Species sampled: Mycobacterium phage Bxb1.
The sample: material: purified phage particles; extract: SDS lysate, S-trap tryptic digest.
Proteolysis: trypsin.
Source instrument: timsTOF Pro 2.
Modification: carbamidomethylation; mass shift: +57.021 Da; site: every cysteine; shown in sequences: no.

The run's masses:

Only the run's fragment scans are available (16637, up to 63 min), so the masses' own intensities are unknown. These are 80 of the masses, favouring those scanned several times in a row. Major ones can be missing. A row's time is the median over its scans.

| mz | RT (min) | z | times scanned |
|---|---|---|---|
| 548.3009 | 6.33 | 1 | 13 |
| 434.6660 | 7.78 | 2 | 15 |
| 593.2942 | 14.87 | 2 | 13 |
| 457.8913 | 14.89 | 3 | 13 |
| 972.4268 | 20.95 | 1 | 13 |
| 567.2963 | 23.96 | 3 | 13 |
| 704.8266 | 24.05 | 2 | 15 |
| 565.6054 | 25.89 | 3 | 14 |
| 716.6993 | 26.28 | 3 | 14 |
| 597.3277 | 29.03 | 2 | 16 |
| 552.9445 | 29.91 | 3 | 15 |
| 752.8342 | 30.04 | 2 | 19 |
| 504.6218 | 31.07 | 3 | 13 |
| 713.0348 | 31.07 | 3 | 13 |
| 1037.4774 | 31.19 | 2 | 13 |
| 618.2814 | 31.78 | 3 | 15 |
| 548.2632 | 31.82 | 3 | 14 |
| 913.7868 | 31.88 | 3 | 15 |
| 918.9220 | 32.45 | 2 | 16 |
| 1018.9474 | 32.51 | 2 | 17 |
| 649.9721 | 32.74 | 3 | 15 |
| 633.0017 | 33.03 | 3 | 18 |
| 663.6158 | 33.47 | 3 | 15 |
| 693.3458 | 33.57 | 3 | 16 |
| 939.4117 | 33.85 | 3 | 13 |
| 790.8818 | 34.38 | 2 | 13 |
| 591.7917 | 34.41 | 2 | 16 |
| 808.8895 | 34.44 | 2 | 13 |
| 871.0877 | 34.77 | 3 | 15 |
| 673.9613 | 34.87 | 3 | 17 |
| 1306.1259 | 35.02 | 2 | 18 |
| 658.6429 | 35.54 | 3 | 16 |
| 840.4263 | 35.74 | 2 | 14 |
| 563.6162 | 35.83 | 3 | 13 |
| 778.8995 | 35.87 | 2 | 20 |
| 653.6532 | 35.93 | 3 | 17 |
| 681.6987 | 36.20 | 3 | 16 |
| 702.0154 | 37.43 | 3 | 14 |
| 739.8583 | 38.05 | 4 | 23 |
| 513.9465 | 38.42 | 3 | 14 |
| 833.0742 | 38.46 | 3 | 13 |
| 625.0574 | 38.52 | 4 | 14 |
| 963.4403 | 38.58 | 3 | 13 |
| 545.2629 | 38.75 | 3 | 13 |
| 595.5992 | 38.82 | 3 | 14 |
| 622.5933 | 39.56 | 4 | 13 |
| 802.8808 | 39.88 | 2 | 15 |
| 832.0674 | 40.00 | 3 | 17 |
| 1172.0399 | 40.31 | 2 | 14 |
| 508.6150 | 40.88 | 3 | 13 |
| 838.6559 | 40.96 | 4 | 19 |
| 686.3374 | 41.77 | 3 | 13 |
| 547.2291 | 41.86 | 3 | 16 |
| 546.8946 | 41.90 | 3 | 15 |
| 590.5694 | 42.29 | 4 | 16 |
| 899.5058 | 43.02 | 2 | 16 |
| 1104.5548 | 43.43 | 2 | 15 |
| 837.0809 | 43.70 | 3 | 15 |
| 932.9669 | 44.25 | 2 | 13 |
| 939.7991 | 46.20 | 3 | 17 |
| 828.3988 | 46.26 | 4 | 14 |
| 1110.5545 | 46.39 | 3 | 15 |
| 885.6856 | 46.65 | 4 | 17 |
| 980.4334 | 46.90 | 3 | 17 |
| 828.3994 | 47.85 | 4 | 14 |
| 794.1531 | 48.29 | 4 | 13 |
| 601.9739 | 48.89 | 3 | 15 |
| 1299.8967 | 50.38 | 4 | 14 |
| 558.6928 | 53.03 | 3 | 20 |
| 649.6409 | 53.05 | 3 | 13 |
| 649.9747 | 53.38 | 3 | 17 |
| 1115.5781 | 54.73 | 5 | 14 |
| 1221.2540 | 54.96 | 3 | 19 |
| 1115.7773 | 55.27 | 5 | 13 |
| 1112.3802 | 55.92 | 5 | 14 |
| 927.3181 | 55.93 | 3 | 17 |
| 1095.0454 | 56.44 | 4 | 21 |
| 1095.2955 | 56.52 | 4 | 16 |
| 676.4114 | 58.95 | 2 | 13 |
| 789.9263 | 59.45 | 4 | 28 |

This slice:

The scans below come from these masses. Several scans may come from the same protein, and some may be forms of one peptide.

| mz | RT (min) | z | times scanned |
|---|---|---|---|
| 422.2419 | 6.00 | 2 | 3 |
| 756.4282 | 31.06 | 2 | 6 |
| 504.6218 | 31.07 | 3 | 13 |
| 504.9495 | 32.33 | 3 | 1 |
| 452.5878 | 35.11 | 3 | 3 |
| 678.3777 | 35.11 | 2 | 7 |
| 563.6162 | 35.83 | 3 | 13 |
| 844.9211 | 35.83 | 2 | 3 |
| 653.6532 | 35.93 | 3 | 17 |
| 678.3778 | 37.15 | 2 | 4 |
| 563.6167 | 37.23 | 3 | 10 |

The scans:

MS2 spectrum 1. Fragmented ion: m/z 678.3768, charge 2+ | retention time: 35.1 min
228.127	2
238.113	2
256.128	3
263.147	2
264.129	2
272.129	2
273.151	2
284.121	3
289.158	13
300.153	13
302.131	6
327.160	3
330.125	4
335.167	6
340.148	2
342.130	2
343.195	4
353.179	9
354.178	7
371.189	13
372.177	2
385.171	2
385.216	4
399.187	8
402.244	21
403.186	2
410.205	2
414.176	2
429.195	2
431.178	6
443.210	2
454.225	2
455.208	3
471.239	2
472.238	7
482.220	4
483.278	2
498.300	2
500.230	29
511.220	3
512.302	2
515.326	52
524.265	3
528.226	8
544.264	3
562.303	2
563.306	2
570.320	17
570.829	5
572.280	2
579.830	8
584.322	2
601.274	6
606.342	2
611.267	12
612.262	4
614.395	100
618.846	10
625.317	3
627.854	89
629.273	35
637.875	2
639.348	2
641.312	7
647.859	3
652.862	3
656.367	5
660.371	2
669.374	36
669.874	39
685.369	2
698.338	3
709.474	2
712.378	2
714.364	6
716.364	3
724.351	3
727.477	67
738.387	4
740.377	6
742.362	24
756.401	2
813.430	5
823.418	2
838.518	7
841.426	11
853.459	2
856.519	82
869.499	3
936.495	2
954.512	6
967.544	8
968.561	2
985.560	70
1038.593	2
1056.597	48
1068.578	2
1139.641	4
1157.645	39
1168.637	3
Identified fragments: y2 +NR 289.158 | y3 +I 402.244 | y4 +L 515.326 | y5 +V 614.395 | y6 +I 727.477 | y7 +E 856.519 | y8 +E 985.560 | y9 +A 1056.597 | y10 +T 1157.645 | y11^2 +P 627.854 | b3 +TPT 300.153 | b4 +A 371.189 | b5 +E 500.230 | b6 +E 629.273 | b7 +I 742.362 | b8 +V 841.426 | b9 +L 954.512 | y3-NH3 385.216 | y4-NH3 498.300 | y8-H2O 967.544 | y9-H2O 1038.593 | y10-H2O 1139.641 | y10-H2O^2 570.320 | y11-H2O^2 618.846 | b4-H2O 353.179 | b5-H2O 482.220 | b6-H2O 611.267 | b7-H2O 724.351 | b8-H2O 823.418 | b9-H2O 936.495 | a4 343.195 | a5 472.238 | a7 714.364 | a8 813.430 | p-H2O^2 669.374 | internal TAE-H2O 284.121 | internal TAE 302.131 | internal AEE 330.125 | internal PTAE 399.187 | internal TAEE 431.178 | internal AEEI 443.210 | internal EEIV 471.239 | internal PTAEE 528.226 | internal PTAEEI 641.312 | p-H2O^2+i 669.874
Matches:
1. TPTAEEIVLINR, almost certain, 99%

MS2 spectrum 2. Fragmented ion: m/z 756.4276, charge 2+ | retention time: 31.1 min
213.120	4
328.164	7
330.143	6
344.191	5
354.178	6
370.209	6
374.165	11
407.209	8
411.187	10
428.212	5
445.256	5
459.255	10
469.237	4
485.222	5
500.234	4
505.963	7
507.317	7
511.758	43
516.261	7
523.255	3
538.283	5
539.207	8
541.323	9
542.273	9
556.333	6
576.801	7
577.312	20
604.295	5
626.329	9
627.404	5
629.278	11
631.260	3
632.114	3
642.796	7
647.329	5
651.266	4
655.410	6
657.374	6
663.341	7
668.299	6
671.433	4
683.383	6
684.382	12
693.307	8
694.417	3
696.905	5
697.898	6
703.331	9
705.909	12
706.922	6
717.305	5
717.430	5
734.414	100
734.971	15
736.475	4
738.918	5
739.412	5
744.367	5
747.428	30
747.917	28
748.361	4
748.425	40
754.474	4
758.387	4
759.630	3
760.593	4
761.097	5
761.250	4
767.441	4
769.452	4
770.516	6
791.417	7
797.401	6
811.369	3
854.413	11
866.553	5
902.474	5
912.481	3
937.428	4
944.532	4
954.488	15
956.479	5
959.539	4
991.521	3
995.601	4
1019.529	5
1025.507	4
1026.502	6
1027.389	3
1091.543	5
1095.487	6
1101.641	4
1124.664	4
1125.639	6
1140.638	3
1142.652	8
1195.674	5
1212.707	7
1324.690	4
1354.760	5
Compared with scan 1, this peptide measures about 156.10 Da heavier. Shared peaks include scan 1's b5 and b6. Moved by the same mass, divided by the ion's charge: that scan's y2 to 445.256 (y3 here), y4 to 671.433 (y5 here), y9 to 1212.707 (y10 here), y11^2 to 705.909 (y12^2 here).
Identified fragments: y3 +NRR 445.256 | y5 +LI 671.433 | y10 1212.707 | y11^2 +T 657.374 | y12^2 +P 705.909 | b5 500.234 | b6 +E 629.278 | y4-NH3 541.323 | y7-NH3 866.553 | y8-NH3 995.601 | y10-NH3 1195.674 | y12-H2O^2 696.905 | p-H2O^2 747.428 | p-NH3^2 747.917 | p-NH3^2+i 748.425
Matches:
1. TPTAEEIVLINRR, almost certain, 99%

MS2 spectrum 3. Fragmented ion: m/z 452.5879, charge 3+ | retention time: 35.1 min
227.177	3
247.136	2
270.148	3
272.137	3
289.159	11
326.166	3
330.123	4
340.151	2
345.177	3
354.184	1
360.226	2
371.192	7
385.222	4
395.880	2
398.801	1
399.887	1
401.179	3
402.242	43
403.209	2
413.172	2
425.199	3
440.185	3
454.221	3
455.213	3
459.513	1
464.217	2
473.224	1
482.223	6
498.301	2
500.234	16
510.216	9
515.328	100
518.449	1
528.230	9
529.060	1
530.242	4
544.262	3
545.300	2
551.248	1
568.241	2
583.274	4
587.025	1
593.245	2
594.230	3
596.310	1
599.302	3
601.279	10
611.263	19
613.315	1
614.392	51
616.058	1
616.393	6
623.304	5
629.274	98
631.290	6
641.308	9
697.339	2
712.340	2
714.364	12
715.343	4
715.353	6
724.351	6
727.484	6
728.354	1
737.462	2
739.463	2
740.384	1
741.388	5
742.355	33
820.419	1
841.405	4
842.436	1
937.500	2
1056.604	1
Same neutral mass as scan 1, in a different charge state and at about the same time. Recurring here: scan 1's b6, b7, y2, y3, y4, y5, y6 and y9.
Identified fragments: y2 +NR 289.159 | y3 +I 402.242 | y4 +L 515.328 | y5 +V 614.392 | y6 +I 727.484 | y9 +AEE 1056.604 | b4 371.192 | b5 +E 500.234 | b6 +E 629.274 | b7 +I 742.355 | y2-NH3 272.137 | y3-NH3 385.222 | y4-NH3 498.301 | b5-H2O 482.223 | b6-H2O 611.263 | b7-H2O 724.351 | a6 601.279 | a7 714.364 | internal PTAEE 528.230 | internal PTAEEI 641.308
Matches:
1. TPTAEEIVLINR, almost certain, 99%

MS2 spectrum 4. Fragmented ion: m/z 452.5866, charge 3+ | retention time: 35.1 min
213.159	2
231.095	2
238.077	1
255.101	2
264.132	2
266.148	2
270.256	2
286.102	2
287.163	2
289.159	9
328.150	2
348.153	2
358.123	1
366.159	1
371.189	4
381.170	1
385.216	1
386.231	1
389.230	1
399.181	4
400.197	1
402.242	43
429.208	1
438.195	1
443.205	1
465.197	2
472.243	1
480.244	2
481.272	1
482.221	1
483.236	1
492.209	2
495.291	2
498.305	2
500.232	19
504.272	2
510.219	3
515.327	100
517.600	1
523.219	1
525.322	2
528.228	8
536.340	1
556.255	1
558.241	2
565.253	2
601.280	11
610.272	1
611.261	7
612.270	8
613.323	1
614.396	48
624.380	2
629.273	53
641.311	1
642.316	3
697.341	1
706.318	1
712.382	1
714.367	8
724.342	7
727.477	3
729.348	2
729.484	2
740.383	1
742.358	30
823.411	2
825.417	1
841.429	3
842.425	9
The same neutral mass as scan 1, at another charge and at about the same time. Recurring here: scan 1's b6, b7, b8, y2, y3, y4, y5 and y6.
Identified fragments: y2 +NR 289.159 | y3 +I 402.242 | y4 +L 515.327 | y5 +V 614.396 | y6 +I 727.477 | b4 371.189 | b5 +E 500.232 | b6 +E 629.273 | b7 +I 742.358 | b8 +V 841.429 | y3-NH3 385.216 | y4-NH3 498.305 | b5-H2O 482.221 | b6-H2O 611.261 | b7-H2O 724.342 | b8-H2O 823.411 | a6 601.280 | internal IV 213.159 | internal PTAEE 528.228 | internal PTAEEI 641.311
Matches:
1. TPTAEEIVLINR, almost certain, 99%

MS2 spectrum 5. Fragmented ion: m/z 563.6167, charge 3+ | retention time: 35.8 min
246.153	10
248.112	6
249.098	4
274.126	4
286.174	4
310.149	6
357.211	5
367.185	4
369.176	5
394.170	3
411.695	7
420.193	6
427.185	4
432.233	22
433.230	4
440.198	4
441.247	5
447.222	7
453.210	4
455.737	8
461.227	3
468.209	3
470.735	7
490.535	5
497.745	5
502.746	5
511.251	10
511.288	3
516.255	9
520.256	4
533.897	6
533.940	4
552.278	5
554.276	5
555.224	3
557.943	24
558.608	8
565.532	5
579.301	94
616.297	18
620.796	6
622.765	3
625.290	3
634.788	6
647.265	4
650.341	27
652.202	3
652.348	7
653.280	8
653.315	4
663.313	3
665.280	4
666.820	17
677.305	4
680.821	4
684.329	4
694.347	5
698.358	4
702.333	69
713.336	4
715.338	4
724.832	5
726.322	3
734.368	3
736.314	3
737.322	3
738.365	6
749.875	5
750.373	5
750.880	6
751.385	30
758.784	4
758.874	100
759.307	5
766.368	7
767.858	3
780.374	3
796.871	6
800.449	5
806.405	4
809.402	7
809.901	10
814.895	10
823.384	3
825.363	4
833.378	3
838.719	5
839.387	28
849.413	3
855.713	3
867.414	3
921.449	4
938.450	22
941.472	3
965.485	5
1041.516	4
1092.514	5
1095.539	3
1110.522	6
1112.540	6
Identified fragments: y2 +AR 246.153 | y3 +W 432.233 | y4 +F 579.301 | y5 +A 650.341 | y6 +T 751.385 | y8 +DV 965.485 | y10^2 +HE 616.297 | y11^2 +T 666.820 | y12^2 +A 702.333 | y13^2 +L 758.874 | y14^2 +T 809.402 | b3 +ATL 286.174 | b4 +A 357.211 | b8 839.387 | b8^2 420.193 | b9 +V 938.450 | b10^2 +T 520.256 | b11 +A 1110.522 | y6-NH3 734.368 | y6-H2O^2 367.185 | y13-H2O^2 749.875 | y13-NH3^2 750.373 | b10-H2O^2 511.251 | b11-H2O 1092.514 | b13-H2O^2 713.336 | p-NH3^3 557.943 | internal ATH 310.149 | y13-NH3^2+i 750.880 | y14^2+i 809.901
Matches:
1. ATLATHEDVTAFWAR, almost certain, 99%

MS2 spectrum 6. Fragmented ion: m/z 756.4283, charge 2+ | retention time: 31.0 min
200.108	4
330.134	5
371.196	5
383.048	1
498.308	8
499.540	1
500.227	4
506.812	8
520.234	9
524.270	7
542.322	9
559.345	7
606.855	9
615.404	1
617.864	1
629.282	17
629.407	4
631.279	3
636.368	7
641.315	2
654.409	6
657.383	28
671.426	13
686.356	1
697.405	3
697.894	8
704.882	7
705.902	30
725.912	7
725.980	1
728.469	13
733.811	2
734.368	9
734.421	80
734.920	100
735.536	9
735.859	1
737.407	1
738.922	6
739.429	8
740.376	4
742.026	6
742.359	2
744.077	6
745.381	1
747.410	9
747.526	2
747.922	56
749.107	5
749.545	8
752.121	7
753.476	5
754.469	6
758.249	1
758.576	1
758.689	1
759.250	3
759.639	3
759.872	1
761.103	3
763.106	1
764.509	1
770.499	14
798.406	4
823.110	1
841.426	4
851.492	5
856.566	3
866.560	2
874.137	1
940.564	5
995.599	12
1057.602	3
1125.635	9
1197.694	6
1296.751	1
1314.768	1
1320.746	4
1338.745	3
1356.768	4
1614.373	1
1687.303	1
The same precursor as scan 2 and at about the same time. Shared peaks include scan 2's b5, b6, y5, y11^2 and y12^2.
Identified fragments: y5 671.426 | y6 +V 770.499 | y8^2 +EI 506.812 | y10^2 +AE 606.855 | y11^2 +T 657.383 | y12^2 +P 705.902 | b4 371.196 | b5 +E 500.227 | b6 +E 629.282 | b7 +I 742.359 | b8 +V 841.426 | y5-NH3 654.409 | y6-NH3 753.476 | y7-NH3 866.560 | y8-NH3 995.599 | y8-NH3^2 498.308 | y11-NH3 1296.751 | y12-NH3^2 697.405 | p-H2O^2 747.410 | p-NH3^2 747.922 | internal PTAEEI 641.315
Matches:
1. TPTAEEIVLINRR, almost certain, 99%

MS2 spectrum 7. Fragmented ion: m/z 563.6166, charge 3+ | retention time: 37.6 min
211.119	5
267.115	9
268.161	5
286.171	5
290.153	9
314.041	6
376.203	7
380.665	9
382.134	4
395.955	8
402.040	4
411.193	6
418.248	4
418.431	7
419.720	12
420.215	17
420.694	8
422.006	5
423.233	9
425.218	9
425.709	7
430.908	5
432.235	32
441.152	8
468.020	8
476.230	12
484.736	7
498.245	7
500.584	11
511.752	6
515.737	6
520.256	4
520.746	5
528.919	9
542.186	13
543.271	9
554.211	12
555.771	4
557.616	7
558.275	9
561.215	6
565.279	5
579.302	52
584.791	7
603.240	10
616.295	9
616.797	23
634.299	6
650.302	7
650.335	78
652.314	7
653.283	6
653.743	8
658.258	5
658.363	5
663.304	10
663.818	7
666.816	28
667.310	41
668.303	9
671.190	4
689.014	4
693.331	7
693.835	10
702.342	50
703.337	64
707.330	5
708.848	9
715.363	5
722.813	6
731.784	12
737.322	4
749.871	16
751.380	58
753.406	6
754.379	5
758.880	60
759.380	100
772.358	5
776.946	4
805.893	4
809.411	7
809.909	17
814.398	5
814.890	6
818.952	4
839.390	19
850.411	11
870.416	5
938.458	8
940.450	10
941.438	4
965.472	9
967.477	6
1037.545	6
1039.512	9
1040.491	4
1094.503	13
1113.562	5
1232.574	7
The same precursor as scan 5, but 2 min later. Shared peaks include scan 5's y5, y6, y8, y10^2, y11^2, y12^2, y13^2 and y14^2.
Identified fragments: y3 +WAR 432.235 | y4 +F 579.302 | y4^2 290.153 | y5 +A 650.335 | y6 +T 751.380 | y6^2 376.203 | y8 +DV 965.472 | y10^2 +HE 616.295 | y11^2 +T 666.816 | y12^2 +A 702.342 | y13^2 +L 758.880 | y14^2 +T 809.411 | b3 +ATL 286.171 | b8 839.390 | b9 +V 938.458 | b10 +T 1039.512 | b10^2 520.256 | b11^2 +A 555.771 | y12-H2O^2 693.331 | y12-NH3^2 693.835 | y13-H2O^2 749.871 | b3-H2O 268.161 | b8-H2O^2 411.193 | p-H2O^3 557.616 | internal HED 382.134 | internal LATH 423.233 | internal AFWA 476.230 | y13^2+i 759.380
Matches:
1. ATLATHEDVTAFWAR, almost certain, 99%

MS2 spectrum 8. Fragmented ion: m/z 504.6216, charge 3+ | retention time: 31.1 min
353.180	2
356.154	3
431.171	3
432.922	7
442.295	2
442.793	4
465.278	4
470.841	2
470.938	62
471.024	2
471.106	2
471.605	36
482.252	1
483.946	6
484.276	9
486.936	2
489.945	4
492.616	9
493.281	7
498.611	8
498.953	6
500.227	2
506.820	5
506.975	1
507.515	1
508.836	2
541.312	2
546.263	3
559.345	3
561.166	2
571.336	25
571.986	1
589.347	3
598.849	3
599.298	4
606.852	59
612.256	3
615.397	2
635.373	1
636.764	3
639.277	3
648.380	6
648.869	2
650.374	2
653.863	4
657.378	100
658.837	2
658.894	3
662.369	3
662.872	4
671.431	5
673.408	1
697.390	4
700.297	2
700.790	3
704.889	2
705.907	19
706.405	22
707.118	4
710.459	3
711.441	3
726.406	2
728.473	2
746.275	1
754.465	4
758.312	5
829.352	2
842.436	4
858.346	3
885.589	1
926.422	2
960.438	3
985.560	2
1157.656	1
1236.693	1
The same neutral mass as scan 6, at another charge and at about the same time. The peaks in common include scan 6's b5, y5, y8^2, y10^2, y11^2 and y12^2.
Identified fragments: y5 671.431 | y7^2 +IV 442.295 | y8^2 +E 506.820 | y9^2 +E 571.336 | y10^2 +A 606.852 | y11^2 +T 657.378 | y12^2 +P 705.907 | y12^3 470.938 | b5 500.227 | y4-NH3 541.312 | y11-H2O^2 648.380 | y11-NH3^2 648.869 | y12-NH3^2 697.390 | b4-H2O 353.180 | p-H2O^3 498.611 | p-NH3^3 498.953 | y12^2+i 706.405
Matches:
1. TPTAEEIVLINRR, almost certain, 99%

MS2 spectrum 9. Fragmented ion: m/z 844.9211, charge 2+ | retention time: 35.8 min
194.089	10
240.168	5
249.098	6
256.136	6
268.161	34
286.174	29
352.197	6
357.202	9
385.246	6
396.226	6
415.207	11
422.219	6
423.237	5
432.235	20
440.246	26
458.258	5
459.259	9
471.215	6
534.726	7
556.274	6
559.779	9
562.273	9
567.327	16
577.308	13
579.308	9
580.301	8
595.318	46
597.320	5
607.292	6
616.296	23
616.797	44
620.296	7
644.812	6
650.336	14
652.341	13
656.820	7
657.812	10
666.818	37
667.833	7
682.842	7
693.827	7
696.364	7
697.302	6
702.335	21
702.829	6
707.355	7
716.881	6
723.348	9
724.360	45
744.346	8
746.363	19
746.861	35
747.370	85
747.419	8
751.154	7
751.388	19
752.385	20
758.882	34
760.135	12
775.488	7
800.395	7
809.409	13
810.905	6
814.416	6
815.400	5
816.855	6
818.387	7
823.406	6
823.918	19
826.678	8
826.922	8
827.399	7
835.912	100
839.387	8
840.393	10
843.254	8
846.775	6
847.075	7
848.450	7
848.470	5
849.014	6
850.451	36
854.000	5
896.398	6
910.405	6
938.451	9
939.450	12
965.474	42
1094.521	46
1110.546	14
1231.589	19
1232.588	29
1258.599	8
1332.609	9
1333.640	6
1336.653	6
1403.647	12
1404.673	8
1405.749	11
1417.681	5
Same neutral mass as scan 7, at another charge, but 2 min earlier. The peaks in common include that scan's y5, y6, y8, y10^2, y11^2, y12^2, y13^2 and y14^2.
Identified fragments: y3 +WAR 432.235 | y4 +F 579.308 | y5 +A 650.336 | y6 +T 751.388 | y7 +V 850.451 | y8 +D 965.474 | y9 +E 1094.521 | y10 +H 1231.589 | y10^2 616.296 | y11 +T 1332.609 | y11^2 666.818 | y12 +A 1403.647 | y12^2 702.335 | y13^2 +L 758.882 | y14^2 +T 809.409 | b3 +ATL 286.174 | b5 +AT 458.258 | b6 +H 595.318 | b7 +E 724.360 | b8 +D 839.387 | b9 +V 938.451 | b11 +TA 1110.546 | y3-NH3 415.207 | y4-NH3 562.273 | y10-H2O^2 607.292 | y11-H2O^2 657.812 | y12-NH3^2 693.827 | y14-H2O^2 800.395 | b3-H2O 268.161 | b5-H2O 440.246 | b6-H2O 577.308 | b12-H2O^2 620.296 | a6 567.327 | a7 696.364 | p-H2O^2 835.912 | internal LATH 423.237
Matches:
1. ATLATHEDVTAFWAR, almost certain, 99%

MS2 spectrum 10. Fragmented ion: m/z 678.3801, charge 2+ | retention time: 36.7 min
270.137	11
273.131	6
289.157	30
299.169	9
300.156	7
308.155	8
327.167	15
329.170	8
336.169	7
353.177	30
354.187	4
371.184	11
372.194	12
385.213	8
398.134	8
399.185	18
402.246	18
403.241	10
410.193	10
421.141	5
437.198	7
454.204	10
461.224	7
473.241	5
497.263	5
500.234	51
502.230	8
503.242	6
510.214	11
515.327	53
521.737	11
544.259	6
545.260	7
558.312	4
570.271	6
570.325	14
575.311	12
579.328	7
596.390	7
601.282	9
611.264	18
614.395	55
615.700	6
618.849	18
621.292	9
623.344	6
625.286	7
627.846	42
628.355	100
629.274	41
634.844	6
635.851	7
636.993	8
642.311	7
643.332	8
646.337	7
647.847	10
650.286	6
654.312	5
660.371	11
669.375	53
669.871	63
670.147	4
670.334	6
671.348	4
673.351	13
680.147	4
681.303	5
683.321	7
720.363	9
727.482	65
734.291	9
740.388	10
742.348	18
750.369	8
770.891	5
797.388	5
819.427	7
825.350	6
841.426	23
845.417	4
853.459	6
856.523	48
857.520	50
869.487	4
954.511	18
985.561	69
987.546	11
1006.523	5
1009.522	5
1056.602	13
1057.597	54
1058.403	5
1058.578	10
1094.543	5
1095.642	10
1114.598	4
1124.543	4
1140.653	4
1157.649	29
Same neutral mass as scan 3, at another charge, but 2 min later. Recurring here: scan 3's b6, b7, y2, y3, y4, y5, y6 and y9.
Identified fragments: y2 +NR 289.157 | y3 +I 402.246 | y4 +L 515.327 | y5 +V 614.395 | y6 +I 727.482 | y7 +E 856.523 | y8 +E 985.561 | y9 +A 1056.602 | y10 +T 1157.649 | y10^2 579.328 | y11^2 +P 627.846 | b3 +TPT 300.156 | b5 +AE 500.234 | b6 +E 629.274 | b7 +I 742.348 | b8 +V 841.426 | b9 +L 954.511 | y3-NH3 385.213 | y10-H2O^2 570.325 | y11-H2O^2 618.849 | b4-H2O 353.177 | b6-H2O 611.264 | a6 601.282 | p-H2O^2 669.375 | p-NH3^2 669.871 | internal PTAE 399.185 | y7+i 857.520
Matches:
1. TPTAEEIVLINR, almost certain, 99%

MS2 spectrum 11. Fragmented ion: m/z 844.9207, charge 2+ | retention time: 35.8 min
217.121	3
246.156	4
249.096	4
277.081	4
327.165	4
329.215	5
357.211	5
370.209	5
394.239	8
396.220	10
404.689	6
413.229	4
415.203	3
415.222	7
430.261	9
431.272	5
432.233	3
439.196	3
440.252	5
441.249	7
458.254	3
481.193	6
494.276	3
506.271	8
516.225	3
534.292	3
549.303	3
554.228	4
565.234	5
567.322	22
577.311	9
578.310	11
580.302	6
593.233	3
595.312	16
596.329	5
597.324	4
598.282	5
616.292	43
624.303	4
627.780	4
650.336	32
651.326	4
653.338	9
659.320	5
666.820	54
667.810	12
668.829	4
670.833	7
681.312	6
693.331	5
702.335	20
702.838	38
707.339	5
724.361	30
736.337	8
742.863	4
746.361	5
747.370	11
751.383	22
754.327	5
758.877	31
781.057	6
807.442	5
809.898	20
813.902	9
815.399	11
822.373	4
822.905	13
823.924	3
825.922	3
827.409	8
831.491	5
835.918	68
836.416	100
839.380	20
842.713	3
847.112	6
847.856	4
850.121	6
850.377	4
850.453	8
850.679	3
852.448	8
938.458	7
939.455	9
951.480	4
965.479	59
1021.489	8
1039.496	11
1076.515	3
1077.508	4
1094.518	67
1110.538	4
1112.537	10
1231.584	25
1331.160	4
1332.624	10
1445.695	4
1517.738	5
Same precursor as scan 9 and at about the same time. Recurring here: scan 9's y8, y9, y10, y10^2, y11, y11^2, y12^2 and y13^2.
Identified fragments: y2 +AR 246.156 | y3 +W 432.233 | y5 +AF 650.336 | y6 +T 751.383 | y7 +V 850.453 | y8 +D 965.479 | y9 +E 1094.518 | y10 +H 1231.584 | y10^2 616.292 | y11 +T 1332.624 | y11^2 666.820 | y12^2 +A 702.335 | y13^2 +L 758.877 | b4 357.211 | b5 +T 458.254 | b6 +H 595.312 | b7 +E 724.361 | b8 +D 839.380 | b9 +V 938.458 | b10 +T 1039.496 | b11 +A 1110.538 | y3-NH3 415.203 | y9-H2O 1076.515 | y12-H2O^2 693.331 | b5-H2O 440.252 | b6-H2O 577.311 | b10-H2O 1021.489 | a4 329.215 | a5 430.261 | a6 567.322 | p-H2O^2 835.918 | p-H2O^2+i 836.416
Matches:
1. ATLATHEDVTAFWAR, almost certain, 99%

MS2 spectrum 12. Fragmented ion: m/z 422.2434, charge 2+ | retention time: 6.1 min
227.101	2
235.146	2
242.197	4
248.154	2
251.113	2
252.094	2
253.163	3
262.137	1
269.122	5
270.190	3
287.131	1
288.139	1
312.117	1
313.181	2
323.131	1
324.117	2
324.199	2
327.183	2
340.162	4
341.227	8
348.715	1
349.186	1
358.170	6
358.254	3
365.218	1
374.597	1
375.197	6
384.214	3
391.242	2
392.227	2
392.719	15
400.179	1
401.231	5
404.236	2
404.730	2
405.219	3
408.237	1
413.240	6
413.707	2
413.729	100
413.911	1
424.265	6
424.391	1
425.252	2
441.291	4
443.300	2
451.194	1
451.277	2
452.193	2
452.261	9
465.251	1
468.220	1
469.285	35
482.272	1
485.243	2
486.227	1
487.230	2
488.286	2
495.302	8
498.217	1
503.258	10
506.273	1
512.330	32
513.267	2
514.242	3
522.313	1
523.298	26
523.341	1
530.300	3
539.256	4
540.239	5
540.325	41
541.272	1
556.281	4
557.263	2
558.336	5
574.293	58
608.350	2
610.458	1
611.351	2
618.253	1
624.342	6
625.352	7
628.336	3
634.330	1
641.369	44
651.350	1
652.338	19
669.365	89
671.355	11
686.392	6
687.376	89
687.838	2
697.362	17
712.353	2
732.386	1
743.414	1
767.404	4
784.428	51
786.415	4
Identified fragments: y3 +AER 375.197 | y4 +Q 503.258 | y5 +A 574.293 | y6 +L 687.376 | b2 +RL 270.190 | b3 +A 341.227 | b4 +Q 469.285 | b4^2 235.146 | b5 +A 540.325 | b6 +E 669.365 | y2-NH3 287.131 | y3-NH3 358.170 | y4-H2O 485.243 | y4-NH3 486.227 | y5-H2O 556.281 | y5-NH3 557.263 | b2-NH3 253.163 | b3-NH3 324.199 | b4-H2O 451.277 | b4-NH3 452.261 | b5-H2O 522.313 | b5-NH3 523.298 | b6-H2O 651.350 | b6-NH3 652.338 | a2 242.197 | a4 441.291 | a5 512.330 | a6 641.369 | p-H2O^2 413.240 | p-NH3^2 413.729 | internal AQAE 400.179
Matches:
1. RLAQAER, almost certain, 99%

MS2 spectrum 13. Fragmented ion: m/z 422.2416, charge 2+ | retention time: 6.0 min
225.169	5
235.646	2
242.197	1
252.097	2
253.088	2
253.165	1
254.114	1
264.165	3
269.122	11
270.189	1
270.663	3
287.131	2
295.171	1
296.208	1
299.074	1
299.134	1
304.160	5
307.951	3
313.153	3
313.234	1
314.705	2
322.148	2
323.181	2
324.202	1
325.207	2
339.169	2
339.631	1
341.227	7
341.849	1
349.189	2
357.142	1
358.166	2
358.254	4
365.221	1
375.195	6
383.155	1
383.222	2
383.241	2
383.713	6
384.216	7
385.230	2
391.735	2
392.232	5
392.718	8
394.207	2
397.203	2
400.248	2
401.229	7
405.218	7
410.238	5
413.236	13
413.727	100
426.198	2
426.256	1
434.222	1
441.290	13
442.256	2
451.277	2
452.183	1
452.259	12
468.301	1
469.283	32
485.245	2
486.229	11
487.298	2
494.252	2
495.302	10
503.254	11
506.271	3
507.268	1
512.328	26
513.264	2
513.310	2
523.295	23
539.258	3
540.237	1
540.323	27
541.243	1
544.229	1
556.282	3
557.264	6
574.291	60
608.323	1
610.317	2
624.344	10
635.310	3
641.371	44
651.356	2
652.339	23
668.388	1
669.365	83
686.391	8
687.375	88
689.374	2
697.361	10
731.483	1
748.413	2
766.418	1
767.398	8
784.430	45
The same precursor as scan 12 and at about the same time. Recurring here: scan 12's b3, b4, b5, b6, y3, y4, y5 and y6.
Identified fragments: y2 +ER 304.160 | y3 +A 375.195 | y4 +Q 503.254 | y5 +A 574.291 | y6 +L 687.375 | b2 +RL 270.189 | b3 +A 341.227 | b4 +Q 469.283 | b5 +A 540.323 | b5^2 270.663 | b6 +E 669.365 | y2-NH3 287.131 | y3-NH3 358.166 | y4-H2O 485.245 | y4-NH3 486.229 | y5-H2O 556.282 | y5-NH3 557.264 | b2-NH3 253.165 | b3-NH3 324.202 | b4-H2O 451.277 | b4-NH3 452.259 | b5-NH3 523.295 | b6-H2O 651.356 | b6-NH3 652.339 | a2 242.197 | a3 313.234 | a4 441.290 | a5 512.328 | a6 641.371 | p-H2O^2 413.236 | p-NH3^2 413.727
Matches:
1. RLAQAER, almost certain, 99%

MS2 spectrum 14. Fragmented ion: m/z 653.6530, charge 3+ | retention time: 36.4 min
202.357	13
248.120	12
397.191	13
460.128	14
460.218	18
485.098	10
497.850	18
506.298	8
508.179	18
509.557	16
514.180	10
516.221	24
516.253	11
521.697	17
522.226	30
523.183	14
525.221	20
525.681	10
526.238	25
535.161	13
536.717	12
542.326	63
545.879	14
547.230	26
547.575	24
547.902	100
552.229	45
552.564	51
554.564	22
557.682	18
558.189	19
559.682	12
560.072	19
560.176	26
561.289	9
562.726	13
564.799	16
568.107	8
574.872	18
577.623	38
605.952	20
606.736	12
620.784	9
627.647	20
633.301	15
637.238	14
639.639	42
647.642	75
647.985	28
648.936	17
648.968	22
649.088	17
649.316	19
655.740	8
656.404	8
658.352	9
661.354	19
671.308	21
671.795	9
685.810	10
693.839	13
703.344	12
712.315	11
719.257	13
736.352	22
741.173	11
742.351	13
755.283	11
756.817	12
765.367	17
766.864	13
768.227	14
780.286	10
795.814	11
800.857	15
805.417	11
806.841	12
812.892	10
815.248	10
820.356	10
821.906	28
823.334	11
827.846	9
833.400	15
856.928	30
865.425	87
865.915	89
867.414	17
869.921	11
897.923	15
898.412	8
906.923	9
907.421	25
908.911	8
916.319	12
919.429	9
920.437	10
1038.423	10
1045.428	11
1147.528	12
Identified fragments: no assignments
Matches: no reliable match

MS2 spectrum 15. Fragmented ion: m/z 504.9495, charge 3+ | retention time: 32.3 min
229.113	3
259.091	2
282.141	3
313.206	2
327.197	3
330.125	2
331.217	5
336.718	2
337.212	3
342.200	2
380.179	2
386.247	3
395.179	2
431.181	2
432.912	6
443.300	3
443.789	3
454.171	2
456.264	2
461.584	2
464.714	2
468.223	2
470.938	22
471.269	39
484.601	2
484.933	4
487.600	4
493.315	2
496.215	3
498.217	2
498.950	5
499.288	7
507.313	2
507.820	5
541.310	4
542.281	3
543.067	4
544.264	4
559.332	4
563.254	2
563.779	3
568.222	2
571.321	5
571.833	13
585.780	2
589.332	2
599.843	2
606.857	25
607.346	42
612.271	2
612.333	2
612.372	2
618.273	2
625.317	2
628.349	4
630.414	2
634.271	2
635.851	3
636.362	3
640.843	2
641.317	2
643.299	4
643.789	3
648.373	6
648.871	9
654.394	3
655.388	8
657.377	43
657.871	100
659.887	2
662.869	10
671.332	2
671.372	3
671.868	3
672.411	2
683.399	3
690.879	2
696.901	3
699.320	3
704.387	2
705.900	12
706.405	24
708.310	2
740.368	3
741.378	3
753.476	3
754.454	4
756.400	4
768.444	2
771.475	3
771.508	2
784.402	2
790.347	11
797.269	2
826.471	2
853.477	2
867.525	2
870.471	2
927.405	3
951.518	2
Compared with scan 8, this peptide measures about 0.98 Da heavier. Moved by the same mass, divided by the ion's charge: scan 8's y5 to 672.411, y8^2 to 507.313, y9^2 to 571.833, y10^2 to 607.346, y11^2 to 657.871.
Identified fragments: y2 +RR 331.217 | y4 +IN[Deamidated] 559.332 | y5 +L 672.411 | y5^2 336.718 | y6 +V 771.475 | y6^2 386.247 | y8^2 +EI 507.313 | y9^2 +E 571.833 | y10^2 +A 607.346 | y11^2 +T 657.871 | y12^2 +P 706.405 | y12^3 471.269 | y5-NH3 655.388 | y6-NH3 754.454 | y7-NH3 867.525 | y11-H2O^2 648.871 | b3-H2O 282.141 | p-H2O^3 498.950 | internal TAEE 431.181 | internal PTAEEI 641.317 | p-H2O^3+i 499.288
Matches:
1. TPTAEEIVLIN[Deamidated]RR, almost certain, 98%

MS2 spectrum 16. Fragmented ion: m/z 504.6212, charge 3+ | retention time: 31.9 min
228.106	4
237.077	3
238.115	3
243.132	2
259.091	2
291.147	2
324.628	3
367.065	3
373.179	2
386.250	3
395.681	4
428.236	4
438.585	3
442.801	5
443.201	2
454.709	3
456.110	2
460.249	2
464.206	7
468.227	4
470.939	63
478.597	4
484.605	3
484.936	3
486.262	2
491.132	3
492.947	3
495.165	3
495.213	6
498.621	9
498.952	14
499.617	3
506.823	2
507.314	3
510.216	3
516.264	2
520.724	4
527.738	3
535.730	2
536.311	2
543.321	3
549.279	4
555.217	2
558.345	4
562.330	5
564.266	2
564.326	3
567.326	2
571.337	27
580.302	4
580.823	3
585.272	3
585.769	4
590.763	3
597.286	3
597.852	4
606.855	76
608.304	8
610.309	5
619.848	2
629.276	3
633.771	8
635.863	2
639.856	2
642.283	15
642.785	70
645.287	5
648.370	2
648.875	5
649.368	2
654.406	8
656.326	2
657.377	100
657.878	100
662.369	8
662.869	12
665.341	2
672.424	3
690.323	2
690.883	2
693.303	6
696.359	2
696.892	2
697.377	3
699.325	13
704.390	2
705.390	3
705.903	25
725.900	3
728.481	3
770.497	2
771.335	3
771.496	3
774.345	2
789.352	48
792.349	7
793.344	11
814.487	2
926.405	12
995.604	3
The same neutral mass as scan 6, in a different charge state. Shared peaks include scan 6's b6, y6, y10^2, y11^2 and y12^2.
Identified fragments: y4 558.345 | y6 +VL 770.497 | y9^2 +EEI 571.337 | y10^2 +A 606.855 | y11^2 +T 657.377 | y11^3 438.585 | y12^2 +P 705.903 | y12^3 470.939 | b6 629.276 | y3-NH3 428.236 | y5-NH3 654.406 | y8-NH3 995.604 | y9-H2O^2 562.330 | y10-H2O^2 597.852 | y11-H2O^2 648.370 | y12-H2O^2 696.892 | p-H2O^3 498.621 | p-H2O^3+i 498.952 | y11^2+i 657.878
Matches:
1. TPTAEEIVLINRR, almost certain, 99%

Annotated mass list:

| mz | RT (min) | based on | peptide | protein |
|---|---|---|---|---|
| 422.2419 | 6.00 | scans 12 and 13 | RLAQAER | Head-to-tail adaptor (Q9B0A6) |
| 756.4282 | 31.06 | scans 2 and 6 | TPTAEEIVLINRR | Head-to-tail adaptor (Q9B0A6) |
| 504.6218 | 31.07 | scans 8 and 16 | TPTAEEIVLINRR | Head-to-tail adaptor (Q9B0A6) |
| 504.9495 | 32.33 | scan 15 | TPTAEEIVLIN[Deamidated]RR | Head-to-tail adaptor (Q9B0A6) |
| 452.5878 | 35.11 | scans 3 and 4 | TPTAEEIVLINR | Head-to-tail adaptor (Q9B0A6) |
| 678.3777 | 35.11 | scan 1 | TPTAEEIVLINR | Head-to-tail adaptor (Q9B0A6) |
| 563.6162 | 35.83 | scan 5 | ATLATHEDVTAFWAR | Head-to-tail adaptor (Q9B0A6) |
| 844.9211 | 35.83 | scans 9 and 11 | ATLATHEDVTAFWAR | Head-to-tail adaptor (Q9B0A6) |
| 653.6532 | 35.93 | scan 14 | unassigned | - |
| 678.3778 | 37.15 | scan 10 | TPTAEEIVLINR | Head-to-tail adaptor (Q9B0A6) |
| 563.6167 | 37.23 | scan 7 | ATLATHEDVTAFWAR | Head-to-tail adaptor (Q9B0A6) |

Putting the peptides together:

- Scans 1, 2, 3, 4, 5, 6, 7, 8, 9, 10, 11, 12, 13, 15 and 16: 4 peptides of Head-to-tail adaptor (15, Q9B0A6). These scans cover residues 2-35 of its 125 residues.